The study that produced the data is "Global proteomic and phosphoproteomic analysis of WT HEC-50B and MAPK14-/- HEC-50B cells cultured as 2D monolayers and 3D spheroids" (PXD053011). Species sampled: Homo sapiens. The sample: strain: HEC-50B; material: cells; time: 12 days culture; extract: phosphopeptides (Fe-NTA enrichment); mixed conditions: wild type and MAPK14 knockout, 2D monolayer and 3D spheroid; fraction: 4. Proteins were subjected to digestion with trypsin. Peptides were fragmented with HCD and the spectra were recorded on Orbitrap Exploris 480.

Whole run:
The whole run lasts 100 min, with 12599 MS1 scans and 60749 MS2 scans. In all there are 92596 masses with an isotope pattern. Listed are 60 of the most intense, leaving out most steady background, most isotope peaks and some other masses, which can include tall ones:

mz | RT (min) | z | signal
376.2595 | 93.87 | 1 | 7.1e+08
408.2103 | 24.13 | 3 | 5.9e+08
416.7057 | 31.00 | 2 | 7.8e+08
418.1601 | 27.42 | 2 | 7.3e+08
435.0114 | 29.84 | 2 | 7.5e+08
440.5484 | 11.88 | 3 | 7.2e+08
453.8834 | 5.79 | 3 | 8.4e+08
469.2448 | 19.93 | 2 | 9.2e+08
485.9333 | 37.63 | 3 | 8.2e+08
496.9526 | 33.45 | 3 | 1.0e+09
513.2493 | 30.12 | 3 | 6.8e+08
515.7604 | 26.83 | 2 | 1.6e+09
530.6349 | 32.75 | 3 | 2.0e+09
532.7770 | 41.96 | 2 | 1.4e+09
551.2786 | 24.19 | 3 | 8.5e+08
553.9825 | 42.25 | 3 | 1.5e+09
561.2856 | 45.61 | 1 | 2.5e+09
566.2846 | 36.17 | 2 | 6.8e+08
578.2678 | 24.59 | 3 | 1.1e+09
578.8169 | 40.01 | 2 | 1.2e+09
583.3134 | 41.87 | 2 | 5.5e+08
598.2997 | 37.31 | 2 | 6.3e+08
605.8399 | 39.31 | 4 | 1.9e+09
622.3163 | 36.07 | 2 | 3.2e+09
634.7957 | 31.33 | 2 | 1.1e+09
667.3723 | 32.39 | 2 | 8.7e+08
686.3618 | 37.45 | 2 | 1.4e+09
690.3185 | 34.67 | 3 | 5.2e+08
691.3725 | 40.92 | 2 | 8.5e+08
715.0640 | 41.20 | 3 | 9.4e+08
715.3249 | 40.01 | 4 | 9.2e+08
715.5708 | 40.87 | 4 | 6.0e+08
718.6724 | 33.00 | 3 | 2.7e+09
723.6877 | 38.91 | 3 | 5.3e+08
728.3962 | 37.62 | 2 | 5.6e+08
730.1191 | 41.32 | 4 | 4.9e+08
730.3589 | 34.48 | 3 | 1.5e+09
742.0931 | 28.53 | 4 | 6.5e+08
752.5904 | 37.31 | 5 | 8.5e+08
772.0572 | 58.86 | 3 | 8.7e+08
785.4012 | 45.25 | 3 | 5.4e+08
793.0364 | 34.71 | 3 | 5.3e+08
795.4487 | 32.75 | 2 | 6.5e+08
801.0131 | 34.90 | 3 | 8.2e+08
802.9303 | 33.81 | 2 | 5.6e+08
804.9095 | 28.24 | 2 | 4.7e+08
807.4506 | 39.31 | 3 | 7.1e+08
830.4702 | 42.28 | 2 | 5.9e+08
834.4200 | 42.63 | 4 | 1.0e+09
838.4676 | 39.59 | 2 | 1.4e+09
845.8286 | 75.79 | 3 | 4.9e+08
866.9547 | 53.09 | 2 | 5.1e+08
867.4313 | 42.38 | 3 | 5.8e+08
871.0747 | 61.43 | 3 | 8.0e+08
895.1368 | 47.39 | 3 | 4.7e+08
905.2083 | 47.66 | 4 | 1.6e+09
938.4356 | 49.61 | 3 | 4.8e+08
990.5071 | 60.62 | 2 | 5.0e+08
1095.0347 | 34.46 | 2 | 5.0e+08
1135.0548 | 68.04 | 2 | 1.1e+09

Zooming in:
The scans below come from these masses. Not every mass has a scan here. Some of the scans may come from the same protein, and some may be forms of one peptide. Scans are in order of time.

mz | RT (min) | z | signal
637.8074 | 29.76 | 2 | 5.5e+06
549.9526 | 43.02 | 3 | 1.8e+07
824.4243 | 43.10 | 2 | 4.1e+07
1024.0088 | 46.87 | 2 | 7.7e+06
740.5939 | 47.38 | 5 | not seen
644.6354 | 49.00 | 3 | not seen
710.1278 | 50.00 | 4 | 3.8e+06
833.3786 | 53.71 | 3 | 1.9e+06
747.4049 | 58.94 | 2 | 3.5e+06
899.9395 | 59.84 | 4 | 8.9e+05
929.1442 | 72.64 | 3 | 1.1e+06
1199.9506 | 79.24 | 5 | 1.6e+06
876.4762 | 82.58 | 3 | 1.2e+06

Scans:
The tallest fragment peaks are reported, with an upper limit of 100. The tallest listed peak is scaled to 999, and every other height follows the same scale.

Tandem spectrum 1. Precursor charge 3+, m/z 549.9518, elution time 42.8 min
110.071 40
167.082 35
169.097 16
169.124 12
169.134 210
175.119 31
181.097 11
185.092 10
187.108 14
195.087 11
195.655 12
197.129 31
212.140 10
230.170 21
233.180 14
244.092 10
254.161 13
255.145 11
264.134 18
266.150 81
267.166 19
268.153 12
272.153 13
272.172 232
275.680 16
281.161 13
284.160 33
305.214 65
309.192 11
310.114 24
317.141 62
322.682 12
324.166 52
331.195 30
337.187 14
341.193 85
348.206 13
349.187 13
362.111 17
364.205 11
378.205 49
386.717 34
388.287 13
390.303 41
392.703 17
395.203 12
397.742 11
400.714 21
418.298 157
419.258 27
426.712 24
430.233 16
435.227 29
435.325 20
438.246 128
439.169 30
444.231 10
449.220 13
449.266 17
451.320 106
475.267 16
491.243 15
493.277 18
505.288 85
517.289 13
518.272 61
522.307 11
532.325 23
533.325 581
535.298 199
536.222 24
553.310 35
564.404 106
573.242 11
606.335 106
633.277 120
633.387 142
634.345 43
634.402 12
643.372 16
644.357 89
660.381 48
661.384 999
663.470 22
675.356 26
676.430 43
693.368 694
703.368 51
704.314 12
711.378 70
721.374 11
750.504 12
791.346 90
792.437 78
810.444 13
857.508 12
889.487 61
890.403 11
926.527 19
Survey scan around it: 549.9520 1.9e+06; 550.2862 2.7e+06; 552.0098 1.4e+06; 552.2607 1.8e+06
Candidate: [TMTpro]-LDQPVSAPPS[Phospho]PR (99%)
Annotation: y1 at 175.12; y2 at 272.17; y3 at 439.17; y4 at 536.22; y5 at 633.28; y5(2+) at 317.14; y6 at 704.31; y7 at 791.35; y8 at 890.40; b1 at 418.30; b2 at 533.33; b3 at 661.38; b5 at 857.51; y2-H2O at 254.16; y2-NH3 at 255.15; y3-H3PO4 at 341.19; y4-H3PO4 at 438.25; y5-H3PO4 at 535.30; y5-H3PO4(2+) at 268.15; y6-H3PO4 at 606.34; y7-H3PO4 at 693.37; y8-H3PO4 at 792.44; y9-H3PO4 at 889.49; b3-H2O at 643.37; b3-NH3 at 644.36; b6-H2O at 926.53; a1 at 390.30; a3 at 633.39; prec-H3PO4(3+) at 517.29; internal AP at 169.10; internal PV-CO at 169.13; internal VS at 187.11; internal PV at 197.13; internal DQ at 244.09; internal APP at 266.15; internal PVS at 284.16; internal PPS[Phospho] at 362.11; tag ion at 305.21

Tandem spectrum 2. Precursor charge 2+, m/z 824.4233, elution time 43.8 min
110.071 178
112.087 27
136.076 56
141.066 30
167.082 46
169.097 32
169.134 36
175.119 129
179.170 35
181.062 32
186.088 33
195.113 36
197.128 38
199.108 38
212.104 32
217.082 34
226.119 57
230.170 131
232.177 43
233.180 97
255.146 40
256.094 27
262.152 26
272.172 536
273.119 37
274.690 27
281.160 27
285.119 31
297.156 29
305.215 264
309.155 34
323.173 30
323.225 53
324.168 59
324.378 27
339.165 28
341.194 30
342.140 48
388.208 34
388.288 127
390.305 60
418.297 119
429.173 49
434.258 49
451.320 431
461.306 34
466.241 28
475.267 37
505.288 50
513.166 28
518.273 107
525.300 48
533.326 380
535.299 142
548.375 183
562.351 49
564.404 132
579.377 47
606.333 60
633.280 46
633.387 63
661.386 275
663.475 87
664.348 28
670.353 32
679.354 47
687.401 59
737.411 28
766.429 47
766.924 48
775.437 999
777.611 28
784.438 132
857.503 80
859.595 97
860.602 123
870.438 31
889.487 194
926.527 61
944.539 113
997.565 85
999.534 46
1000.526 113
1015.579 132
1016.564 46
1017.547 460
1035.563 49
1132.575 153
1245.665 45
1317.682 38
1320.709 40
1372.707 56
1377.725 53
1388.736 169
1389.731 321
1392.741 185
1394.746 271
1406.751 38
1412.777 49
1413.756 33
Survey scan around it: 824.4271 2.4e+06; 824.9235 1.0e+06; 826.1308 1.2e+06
Same neutral mass as scan 1, at another charge. The peaks in common include that scan's b1, b2, b3, b5, y1, y2 and y5.
Candidate: [TMTpro]-LDQPVSAPPS[Phospho]PR (99%)
Annotation: y1 at 175.12; y2 at 272.17; y5 at 633.28; b1 at 418.30; b2 at 533.33; b3 at 661.39; b5 at 857.50; b6 at 944.54; b7 at 1015.58; y2-NH3 at 255.15; y3-H3PO4 at 341.19; y5-H3PO4 at 535.30; y6-H3PO4 at 606.33; y9-H3PO4 at 889.49; y10-H3PO4 at 1017.55; y11-H3PO4 at 1132.58; b6-H2O at 926.53; b7-H2O at 997.57; a1 at 390.31; a3 at 633.39; prec-H3PO4(2+) at 775.44; internal AP at 169.10; internal PV-CO at 169.13; internal PP at 195.11; internal PV at 197.13; internal QP at 226.12; immonium R-NH3 at 112.09; tag ion at 305.22

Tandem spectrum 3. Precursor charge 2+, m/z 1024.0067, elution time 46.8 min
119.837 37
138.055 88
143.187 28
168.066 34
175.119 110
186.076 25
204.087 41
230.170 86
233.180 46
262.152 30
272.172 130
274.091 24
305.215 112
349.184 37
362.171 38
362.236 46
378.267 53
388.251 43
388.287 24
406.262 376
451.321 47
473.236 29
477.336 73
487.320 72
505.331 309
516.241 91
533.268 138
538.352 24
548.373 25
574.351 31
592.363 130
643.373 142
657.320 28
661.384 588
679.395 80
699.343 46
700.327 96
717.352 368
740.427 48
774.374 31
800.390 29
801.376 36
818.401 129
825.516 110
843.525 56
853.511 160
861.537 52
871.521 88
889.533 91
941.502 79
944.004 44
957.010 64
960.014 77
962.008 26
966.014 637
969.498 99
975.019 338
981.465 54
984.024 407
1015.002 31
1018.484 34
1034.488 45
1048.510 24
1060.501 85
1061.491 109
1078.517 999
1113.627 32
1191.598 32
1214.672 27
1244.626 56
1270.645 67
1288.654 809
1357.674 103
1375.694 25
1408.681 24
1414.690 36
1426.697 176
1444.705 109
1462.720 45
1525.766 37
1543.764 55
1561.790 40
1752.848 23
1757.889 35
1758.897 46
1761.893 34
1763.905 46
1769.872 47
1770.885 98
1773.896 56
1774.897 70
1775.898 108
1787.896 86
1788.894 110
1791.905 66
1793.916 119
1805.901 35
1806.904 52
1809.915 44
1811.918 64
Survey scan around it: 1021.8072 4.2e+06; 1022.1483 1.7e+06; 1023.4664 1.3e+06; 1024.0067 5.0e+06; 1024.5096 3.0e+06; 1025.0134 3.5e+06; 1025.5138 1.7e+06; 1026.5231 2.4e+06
Candidate: [TMTpro]-TVSS[Phospho]PIPYTPSPSSSR (99%)
Annotation: y1 at 175.12; y2 at 262.15; y3 at 349.18; y5 at 533.27; y7 at 717.35; y8 at 818.40; y9 at 981.47; y10 at 1078.52; y11 at 1191.60; y12 at 1288.65; b1 at 406.26; b2 at 505.33; b3 at 592.36; b6 at 969.50; y5-NH3 at 516.24; y7-H2O at 699.34; y7-NH3 at 700.33; y8-H2O at 800.39; y8-NH3 at 801.38; y10-H2O at 1060.50; y10-NH3 at 1061.49; y12-H2O at 1270.65; y13-H3PO4 at 1357.67; y14-H3PO4 at 1444.71; y15-H3PO4 at 1543.76; b2-H2O at 487.32; b3-H2O at 574.35; b4-H3PO4 at 661.38; b6-H3PO4 at 871.52; a1 at 378.27; a2 at 477.34; a6 at 941.50; prec-H3PO4(2+) at 975.02; prec-H2O(2+) at 1015.00; internal PYT at 362.17; tag ion at 305.22

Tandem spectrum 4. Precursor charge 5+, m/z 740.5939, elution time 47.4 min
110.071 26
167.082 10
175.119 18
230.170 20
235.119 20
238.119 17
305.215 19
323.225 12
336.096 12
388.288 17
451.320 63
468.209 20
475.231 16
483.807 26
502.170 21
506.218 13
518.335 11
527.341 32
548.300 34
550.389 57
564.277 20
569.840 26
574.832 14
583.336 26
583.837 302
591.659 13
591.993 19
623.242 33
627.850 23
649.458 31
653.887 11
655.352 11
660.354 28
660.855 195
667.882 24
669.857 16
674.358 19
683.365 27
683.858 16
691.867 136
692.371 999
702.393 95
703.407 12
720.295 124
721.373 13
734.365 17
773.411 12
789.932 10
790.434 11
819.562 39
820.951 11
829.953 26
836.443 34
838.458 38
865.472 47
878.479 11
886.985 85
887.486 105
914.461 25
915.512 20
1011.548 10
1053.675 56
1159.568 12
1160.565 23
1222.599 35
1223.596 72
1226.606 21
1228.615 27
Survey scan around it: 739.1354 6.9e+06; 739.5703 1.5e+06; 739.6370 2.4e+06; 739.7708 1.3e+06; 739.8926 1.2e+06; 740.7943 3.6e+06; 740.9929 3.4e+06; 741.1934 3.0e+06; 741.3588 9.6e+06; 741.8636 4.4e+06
Candidate: [TMTpro]-GNEEK[TMTpro]PAS[Phospho]PSAAVPPGTDHDPHGLVVK[TMTpro] (98%)
Annotation: y1 at 451.32; y2 at 550.39; y3 at 649.46; y5 at 819.56; y7 at 1053.68; y7(2+) at 527.34; y12(2+) at 789.93; y13(2+) at 838.46; y14(2+) at 886.99; y14(3+) at 591.66; b4 at 734.37; b5(2+) at 583.84; b7(2+) at 667.88; b12(2+) at 914.46; y14-NH3(2+) at 878.48; b5-H2O(2+) at 574.83; b8-H3PO4(2+) at 702.39; b11-H3PO4(2+) at 829.95; b12-H3PO4(2+) at 865.47; internal PAS[Phospho] at 336.10; internal PPGTD at 468.21; internal PGTDHD at 623.24; immonium H at 110.07; tag ion at 305.22; y14(3+) isotope at 591.99; y12(2+) isotope at 790.43; y14(2+) isotope at 887.49

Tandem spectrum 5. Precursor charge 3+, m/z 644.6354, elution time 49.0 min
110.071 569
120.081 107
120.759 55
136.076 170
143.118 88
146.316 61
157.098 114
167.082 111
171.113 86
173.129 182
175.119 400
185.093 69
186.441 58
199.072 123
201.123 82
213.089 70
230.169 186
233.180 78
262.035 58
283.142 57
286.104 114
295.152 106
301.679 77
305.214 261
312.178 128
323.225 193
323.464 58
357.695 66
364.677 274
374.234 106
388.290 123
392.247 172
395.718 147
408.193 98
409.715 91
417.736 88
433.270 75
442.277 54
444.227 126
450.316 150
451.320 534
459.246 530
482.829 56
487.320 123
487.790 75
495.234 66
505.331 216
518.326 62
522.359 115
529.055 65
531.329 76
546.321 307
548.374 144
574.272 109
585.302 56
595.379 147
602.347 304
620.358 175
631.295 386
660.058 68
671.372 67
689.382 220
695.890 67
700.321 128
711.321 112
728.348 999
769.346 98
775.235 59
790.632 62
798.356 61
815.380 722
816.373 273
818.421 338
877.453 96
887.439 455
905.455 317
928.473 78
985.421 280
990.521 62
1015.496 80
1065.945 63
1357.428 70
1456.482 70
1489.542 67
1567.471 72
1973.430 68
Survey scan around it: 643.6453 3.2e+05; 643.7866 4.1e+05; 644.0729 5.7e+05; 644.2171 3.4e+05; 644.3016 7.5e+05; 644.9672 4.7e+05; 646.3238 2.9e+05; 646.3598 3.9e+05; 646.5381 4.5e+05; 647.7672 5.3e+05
Candidate: [TMTpro]-SLDS[Phospho]ESISPGDFHR via the M+1 peak (70%); alternatively [TMTpro]-S[Phospho]LDSESISPGDFHR via the M+1 peak (25%)
These differ only in where the modification sits.
Annotation, taking the likeliest candidate: y1 at 175.12; y2 at 312.18; y3 at 459.25; y4 at 574.27; y5 at 631.30; y6 at 728.35; y6(2+) at 364.68; y7 at 815.38; y7(2+) at 408.19; y9 at 1015.50; b1 at 392.25; b2 at 505.33; b3 at 620.36; y2-NH3 at 295.15; y6-NH3 at 711.32; y7-NH3 at 798.36; b2-H2O at 487.32; b3-H2O at 602.35; b4-H3PO4 at 689.38; b4-H2O at 769.35; b5-H3PO4 at 818.42; b6-H3PO4 at 905.46; b6-H2O at 985.42; internal SP-CO at 157.10; internal SP-H2O at 167.08; internal SI-CO at 173.13; internal SP at 185.09; internal SI at 201.12; immonium H at 110.07; immonium F at 120.08; tag ion at 305.21

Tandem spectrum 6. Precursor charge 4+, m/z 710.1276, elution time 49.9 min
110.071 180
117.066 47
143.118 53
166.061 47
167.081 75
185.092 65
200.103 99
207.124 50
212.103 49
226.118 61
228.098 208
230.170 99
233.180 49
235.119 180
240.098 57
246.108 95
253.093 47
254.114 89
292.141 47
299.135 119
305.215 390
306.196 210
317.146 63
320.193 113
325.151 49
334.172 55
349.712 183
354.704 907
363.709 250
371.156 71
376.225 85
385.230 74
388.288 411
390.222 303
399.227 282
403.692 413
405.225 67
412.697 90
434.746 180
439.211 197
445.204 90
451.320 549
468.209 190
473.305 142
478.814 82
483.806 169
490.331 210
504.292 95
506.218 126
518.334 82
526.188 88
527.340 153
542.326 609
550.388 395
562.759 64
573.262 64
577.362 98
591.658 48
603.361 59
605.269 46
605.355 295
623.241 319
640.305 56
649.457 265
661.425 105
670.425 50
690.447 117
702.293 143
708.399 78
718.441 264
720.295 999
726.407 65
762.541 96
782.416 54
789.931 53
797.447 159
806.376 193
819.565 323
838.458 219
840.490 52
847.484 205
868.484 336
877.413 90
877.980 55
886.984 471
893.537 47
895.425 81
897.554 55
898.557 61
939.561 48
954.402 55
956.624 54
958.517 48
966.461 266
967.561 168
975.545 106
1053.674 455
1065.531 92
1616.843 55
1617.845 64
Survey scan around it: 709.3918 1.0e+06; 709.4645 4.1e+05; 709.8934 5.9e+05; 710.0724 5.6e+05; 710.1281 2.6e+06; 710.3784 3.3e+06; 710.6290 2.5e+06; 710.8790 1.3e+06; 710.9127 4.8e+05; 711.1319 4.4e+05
Compared with scan 4, this peptide measures about 861.45 Da lighter. Shared peaks include that scan's y3, y5, y7, y7(2+), y12(2+), y13(2+), y14(2+) and y14(3+).
Candidate: [TMTpro]-PAS[Phospho]PSAAVPPGTDHDPHGLVVK[TMTpro] (99%)
Annotation: y1 at 451.32; y2 at 550.39; y3 at 649.46; y4 at 762.54; y5 at 819.57; y6 at 956.62; y6(2+) at 478.81; y7 at 1053.67; y7(2+) at 527.34; y12(2+) at 789.93; y13(2+) at 838.46; y14(2+) at 886.98; y14(3+) at 591.66; b2 at 473.31; b3 at 640.31; b6 at 895.43; b7 at 966.46; b8 at 1065.53; y14-H2O(2+) at 877.98; b3-H3PO4 at 542.33; b5-H3PO4 at 726.41; b5-H2O at 806.38; b6-H3PO4 at 797.45; b6-H2O at 877.41; b7-H3PO4 at 868.48; b8-H3PO4 at 967.56; internal PHG at 292.14; internal PGTD at 371.16; internal PHGL at 405.23; internal PPGTD at 468.21; internal PHGLV at 504.29; internal PHGLVV at 603.36; internal PPGTDH at 605.27; internal PGTDHD at 623.24; immonium H at 110.07; tag ion at 305.22

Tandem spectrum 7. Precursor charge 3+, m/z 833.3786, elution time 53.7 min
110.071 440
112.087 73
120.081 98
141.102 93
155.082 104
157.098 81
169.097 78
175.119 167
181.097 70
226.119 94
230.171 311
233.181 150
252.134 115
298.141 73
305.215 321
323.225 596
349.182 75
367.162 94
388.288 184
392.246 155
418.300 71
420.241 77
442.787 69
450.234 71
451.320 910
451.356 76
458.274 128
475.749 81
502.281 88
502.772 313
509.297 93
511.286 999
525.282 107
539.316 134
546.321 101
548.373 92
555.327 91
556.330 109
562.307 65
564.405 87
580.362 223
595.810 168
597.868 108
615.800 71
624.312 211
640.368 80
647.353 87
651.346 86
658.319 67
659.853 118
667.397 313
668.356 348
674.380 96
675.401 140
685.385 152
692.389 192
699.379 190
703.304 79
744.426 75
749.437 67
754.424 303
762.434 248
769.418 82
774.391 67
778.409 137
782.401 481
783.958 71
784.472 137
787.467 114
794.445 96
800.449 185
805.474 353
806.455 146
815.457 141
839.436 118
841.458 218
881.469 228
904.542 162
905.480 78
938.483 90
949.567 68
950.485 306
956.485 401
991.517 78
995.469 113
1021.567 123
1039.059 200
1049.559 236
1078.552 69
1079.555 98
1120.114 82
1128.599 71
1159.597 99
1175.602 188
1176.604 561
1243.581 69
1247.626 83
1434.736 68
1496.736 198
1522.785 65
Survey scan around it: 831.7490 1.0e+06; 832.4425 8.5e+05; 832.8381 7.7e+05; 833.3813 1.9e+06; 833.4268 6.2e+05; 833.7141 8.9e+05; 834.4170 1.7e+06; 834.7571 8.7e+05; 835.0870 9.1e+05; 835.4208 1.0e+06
Candidate: [TMTpro]-SFENVS[Phospho]VES[Phospho]VDSSSEK[TMTpro] (99%)
Annotation: y1 at 451.32; y2 at 580.36; y3 at 667.40; y4 at 754.42; y5 at 841.46; y6 at 956.49; b1 at 392.25; b2 at 539.32; b3 at 668.36; b4 at 782.40; b5 at 881.47; y6-H2O at 938.48; b6-H3PO4 at 950.49; b7-H3PO4 at 1049.56; a3 at 640.37; immonium F at 120.08; tag ion at 305.22

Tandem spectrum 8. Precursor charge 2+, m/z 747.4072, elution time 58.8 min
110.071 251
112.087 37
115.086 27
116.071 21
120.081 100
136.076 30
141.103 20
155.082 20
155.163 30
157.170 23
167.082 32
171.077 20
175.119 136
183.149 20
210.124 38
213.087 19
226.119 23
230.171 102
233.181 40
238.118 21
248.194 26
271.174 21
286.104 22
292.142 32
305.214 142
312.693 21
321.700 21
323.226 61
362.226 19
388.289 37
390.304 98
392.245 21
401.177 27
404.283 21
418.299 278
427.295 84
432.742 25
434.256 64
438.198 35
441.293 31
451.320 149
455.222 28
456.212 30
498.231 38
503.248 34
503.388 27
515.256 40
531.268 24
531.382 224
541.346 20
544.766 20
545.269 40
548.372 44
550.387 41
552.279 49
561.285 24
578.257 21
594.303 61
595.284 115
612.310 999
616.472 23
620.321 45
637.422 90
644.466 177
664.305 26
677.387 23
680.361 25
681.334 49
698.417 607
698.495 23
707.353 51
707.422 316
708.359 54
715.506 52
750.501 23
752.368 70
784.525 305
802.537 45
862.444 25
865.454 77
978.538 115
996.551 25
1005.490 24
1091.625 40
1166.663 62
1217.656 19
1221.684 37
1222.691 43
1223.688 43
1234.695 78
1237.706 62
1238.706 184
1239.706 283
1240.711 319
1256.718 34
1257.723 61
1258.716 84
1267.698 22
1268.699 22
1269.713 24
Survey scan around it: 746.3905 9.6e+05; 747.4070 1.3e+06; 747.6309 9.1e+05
Candidate: [TMTpro]-LLLAS[Phospho]PPNER (99%)
Annotation: y1 at 175.12; y4 at 515.26; y5 at 612.31; b1 at 418.30; b2 at 531.38; b3 at 644.47; b4 at 715.51; y3-NH3 at 401.18; y4-NH3 at 498.23; y5-H2O at 594.30; y5-NH3 at 595.28; y6-H3PO4 at 681.33; y7-H3PO4 at 752.37; y8-H3PO4 at 865.45; y9-H3PO4 at 978.54; b5-H3PO4 at 784.53; a1 at 390.30; a2 at 503.39; a3 at 616.47; prec-H3PO4(2+) at 698.42; internal PPNE at 438.20; immonium R-NH3 at 112.09; tag ion at 305.21

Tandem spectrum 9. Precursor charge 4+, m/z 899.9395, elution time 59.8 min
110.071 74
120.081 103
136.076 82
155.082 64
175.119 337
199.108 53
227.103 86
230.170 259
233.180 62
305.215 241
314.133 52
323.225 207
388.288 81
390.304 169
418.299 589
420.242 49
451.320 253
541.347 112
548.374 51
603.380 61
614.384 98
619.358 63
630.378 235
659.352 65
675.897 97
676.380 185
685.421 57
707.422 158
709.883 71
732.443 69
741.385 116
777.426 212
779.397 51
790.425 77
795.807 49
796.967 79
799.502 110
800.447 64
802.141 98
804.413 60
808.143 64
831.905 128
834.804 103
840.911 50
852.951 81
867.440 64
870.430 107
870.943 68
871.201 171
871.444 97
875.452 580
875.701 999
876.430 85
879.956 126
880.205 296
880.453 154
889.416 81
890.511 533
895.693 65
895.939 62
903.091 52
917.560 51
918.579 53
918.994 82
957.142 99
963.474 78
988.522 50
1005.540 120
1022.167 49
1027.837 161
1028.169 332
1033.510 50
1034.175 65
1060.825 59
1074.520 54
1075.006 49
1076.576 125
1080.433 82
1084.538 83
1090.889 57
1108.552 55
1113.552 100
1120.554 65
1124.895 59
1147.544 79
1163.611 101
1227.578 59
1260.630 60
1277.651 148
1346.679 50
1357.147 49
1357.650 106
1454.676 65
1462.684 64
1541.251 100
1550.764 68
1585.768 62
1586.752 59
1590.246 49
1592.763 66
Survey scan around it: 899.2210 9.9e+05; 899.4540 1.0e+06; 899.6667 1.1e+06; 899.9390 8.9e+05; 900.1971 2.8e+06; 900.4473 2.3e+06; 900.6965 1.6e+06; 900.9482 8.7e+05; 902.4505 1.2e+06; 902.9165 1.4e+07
Candidate: [TMTpro]-LPDSSNK[TMTpro]IEEDRC[Carbamidomethyl]S[Phospho]NSADITGPSFIR (90%)
Annotation: y1 at 175.12; y5 at 619.36; y6 at 676.38; y7 at 777.43; y8 at 890.51; y9 at 1005.54; y10 at 1076.58; y11 at 1163.61; y12 at 1277.65; y25(2+) at 1590.25; b1 at 418.30; b3 at 630.38; b7(2+) at 675.90; b8(2+) at 732.44; b9(2+) at 796.97; b11(2+) at 918.99; b18(3+) at 903.09; y6-NH3 at 659.35; y9-NH3 at 988.52; y12-NH3 at 1260.63; y13-H3PO4 at 1346.68; y15-H3PO4(2+) at 831.91; y16-H3PO4(2+) at 889.42; y19-H3PO4(2+) at 1075.01; y25-H3PO4(2+) at 1541.25; a1 at 390.30; prec-H3PO4(4+) at 875.45; prec-NH3(4+) at 895.69; immonium F at 120.08; tag ion at 305.22; prec-H3PO4(4+) isotope at 875.70; prec-NH3(4+) isotope at 895.94

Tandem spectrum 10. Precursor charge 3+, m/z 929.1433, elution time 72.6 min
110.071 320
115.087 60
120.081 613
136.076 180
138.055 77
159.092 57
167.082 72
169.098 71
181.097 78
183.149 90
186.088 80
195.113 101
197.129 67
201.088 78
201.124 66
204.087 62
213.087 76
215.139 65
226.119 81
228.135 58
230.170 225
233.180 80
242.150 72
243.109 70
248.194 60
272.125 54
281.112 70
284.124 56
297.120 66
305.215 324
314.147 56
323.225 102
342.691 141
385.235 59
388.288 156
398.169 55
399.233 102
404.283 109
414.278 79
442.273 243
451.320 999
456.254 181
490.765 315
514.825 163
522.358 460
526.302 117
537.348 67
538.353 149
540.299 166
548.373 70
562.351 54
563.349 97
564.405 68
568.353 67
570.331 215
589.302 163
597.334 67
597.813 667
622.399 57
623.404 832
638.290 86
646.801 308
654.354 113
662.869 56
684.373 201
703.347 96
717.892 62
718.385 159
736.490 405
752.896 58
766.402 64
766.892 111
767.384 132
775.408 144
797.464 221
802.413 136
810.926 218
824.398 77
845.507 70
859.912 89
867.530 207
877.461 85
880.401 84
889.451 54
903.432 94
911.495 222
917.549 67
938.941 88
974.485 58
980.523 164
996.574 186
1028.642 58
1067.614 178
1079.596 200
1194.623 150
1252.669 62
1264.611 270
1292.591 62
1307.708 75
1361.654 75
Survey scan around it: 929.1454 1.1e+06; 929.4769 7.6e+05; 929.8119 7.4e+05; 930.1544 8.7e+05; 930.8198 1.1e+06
Candidate: [TMTpro]-HQNLNS[Phospho]VDLQNAAEMLTAK[TMTpro] (99%)
Annotation: y1 at 451.32; y2 at 522.36; y3 at 623.40; y4 at 736.49; y5 at 867.53; y6 at 996.57; y7 at 1067.61; b1 at 442.27; b2 at 570.33; b3 at 684.37; b3(2+) at 342.69; b4 at 797.46; b4(2+) at 399.23; b5 at 911.50; b5(2+) at 456.25; b8 at 1292.59; b8(2+) at 646.80; b9(2+) at 703.35; b11(2+) at 824.40; b12(2+) at 859.91; b6-H3PO4 at 980.52; b6-H3PO4(2+) at 490.77; b7-H3PO4 at 1079.60; b7-H3PO4(2+) at 540.30; b8-H3PO4 at 1194.62; b8-H3PO4(2+) at 597.81; b8-NH3(2+) at 638.29; b9-H3PO4 at 1307.71; b9-H3PO4(2+) at 654.35; b10-H3PO4(2+) at 718.39; b11-H3PO4(2+) at 775.41; b12-H3PO4(2+) at 810.93; a1 at 414.28; internal NA at 186.09; internal LT-H2O at 197.13; internal AE at 201.09; internal LT at 215.14; internal NL at 228.14; internal LQ at 242.15; internal QN at 243.11; internal AAE at 272.13; internal QNA at 314.15; immonium H at 110.07; tag ion at 305.22

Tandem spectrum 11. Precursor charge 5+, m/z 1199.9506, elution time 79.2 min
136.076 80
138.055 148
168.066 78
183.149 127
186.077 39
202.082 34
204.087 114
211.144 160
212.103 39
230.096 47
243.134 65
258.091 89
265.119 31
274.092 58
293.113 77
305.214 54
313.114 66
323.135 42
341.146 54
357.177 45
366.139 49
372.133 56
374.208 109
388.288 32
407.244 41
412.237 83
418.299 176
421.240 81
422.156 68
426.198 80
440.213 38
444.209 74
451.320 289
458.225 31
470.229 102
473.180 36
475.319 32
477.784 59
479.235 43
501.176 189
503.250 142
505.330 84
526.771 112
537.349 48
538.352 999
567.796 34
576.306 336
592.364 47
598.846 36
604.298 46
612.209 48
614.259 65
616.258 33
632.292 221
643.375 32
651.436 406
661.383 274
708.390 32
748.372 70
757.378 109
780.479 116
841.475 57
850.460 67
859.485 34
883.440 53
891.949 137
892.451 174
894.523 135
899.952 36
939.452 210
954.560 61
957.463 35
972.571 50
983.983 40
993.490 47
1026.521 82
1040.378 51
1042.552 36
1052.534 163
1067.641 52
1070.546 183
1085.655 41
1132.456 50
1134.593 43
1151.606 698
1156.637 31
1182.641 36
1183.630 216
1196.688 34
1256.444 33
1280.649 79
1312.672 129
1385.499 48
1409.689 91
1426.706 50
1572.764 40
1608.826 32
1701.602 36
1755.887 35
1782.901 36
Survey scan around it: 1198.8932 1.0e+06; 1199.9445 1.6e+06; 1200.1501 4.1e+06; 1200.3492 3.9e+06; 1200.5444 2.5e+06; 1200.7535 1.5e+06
Candidate: unassigned

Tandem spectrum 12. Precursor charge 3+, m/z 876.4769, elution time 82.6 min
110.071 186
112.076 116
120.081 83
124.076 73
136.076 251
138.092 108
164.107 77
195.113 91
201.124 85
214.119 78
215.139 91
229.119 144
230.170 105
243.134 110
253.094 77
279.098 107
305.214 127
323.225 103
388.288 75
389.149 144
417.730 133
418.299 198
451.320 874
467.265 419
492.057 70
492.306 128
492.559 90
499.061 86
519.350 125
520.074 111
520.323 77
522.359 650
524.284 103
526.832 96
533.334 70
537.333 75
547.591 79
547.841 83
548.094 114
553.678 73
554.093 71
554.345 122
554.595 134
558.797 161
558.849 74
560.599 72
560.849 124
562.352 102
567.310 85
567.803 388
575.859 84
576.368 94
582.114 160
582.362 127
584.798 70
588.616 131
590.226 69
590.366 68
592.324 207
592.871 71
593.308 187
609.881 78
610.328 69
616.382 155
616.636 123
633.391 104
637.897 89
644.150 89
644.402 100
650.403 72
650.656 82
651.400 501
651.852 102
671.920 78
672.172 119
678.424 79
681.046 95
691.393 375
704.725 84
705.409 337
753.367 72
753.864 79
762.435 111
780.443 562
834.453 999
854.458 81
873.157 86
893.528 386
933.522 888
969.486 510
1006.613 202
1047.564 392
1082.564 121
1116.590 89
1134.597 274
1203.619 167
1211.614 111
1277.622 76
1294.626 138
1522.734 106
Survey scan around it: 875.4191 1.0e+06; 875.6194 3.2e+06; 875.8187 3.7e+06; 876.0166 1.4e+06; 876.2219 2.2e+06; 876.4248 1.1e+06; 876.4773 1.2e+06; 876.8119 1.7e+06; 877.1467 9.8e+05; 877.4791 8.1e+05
Candidate: [TMTpro]-LTGEEVNSC[Carbamidomethyl]VEVLLEEAK[TMTpro] (99%)
Annotation: y1 at 451.32; y2 at 522.36; y3 at 651.40; y4 at 780.44; y5 at 893.53; y6 at 1006.61; b1 at 418.30; b2 at 519.35; b3 at 576.37; b4 at 705.41; b5 at 834.45; b6 at 933.52; b7 at 1047.56; b8 at 1134.60; b9 at 1294.63; b11 at 1522.73; y3-H2O at 633.39; y4-H2O at 762.44; b8-H2O at 1116.59; internal EV-CO at 201.12; internal VN at 214.12; internal LE-CO at 215.14; internal EV at 229.12; internal LE at 243.13; internal C[Carbamidomethyl]VE at 389.15; tag ion at 305.21

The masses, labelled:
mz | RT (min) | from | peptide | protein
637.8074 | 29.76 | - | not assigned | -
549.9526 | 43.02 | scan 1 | [TMTpro]-LDQPVSAPPS[Phospho]PR | CCDC6
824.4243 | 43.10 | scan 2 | [TMTpro]-LDQPVSAPPS[Phospho]PR | CCDC6
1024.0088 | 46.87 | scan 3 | [TMTpro]-TVSS[Phospho]PIPYTPSPSSSR | CCDC6
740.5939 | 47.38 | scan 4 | [TMTpro]-GNEEK[TMTpro]PAS[Phospho]PSAAVPPGTDHDPHGLVVK[TMTpro] | ARHGAP29
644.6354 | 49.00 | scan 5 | [TMTpro]-SLDS[Phospho]ESISPGDFHR via the M+1 peak (site uncertain) | ARHGAP29
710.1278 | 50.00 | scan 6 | [TMTpro]-PAS[Phospho]PSAAVPPGTDHDPHGLVVK[TMTpro] | ARHGAP29
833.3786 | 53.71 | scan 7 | [TMTpro]-SFENVS[Phospho]VES[Phospho]VDSSSEK[TMTpro] | ARHGAP29
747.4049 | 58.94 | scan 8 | [TMTpro]-LLLAS[Phospho]PPNER | ARHGAP29
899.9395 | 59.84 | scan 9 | [TMTpro]-LPDSSNK[TMTpro]IEEDRC[Carbamidomethyl]S[Phospho]NSADITGPSFIR | ARHGAP29
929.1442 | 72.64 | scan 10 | [TMTpro]-HQNLNS[Phospho]VDLQNAAEMLTAK[TMTpro] | ARHGAP29
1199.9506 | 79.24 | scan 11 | not assigned | -
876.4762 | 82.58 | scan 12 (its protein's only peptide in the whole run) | [TMTpro]-LTGEEVNSC[Carbamidomethyl]VEVLLEEAK[TMTpro] | CARS1 (rests on one peptide)

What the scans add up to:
- Scans 1, 2 and 3: 2 peptides of Coiled-coil domain-containing protein 6 (CCDC6, Q16204). These scans cover residues 235-246 and 349-364 of its 474 residues.
- Scans 4, 5, 6, 7, 8, 9 and 10: 7 peptides of Rho GTPase-activating protein 29 (ARHGAP29, Q52LW3). These scans cover residues 93-111, 171-186, 506-531, 552-565, 1025-1034 and 1178-1204 of its 1261 residues.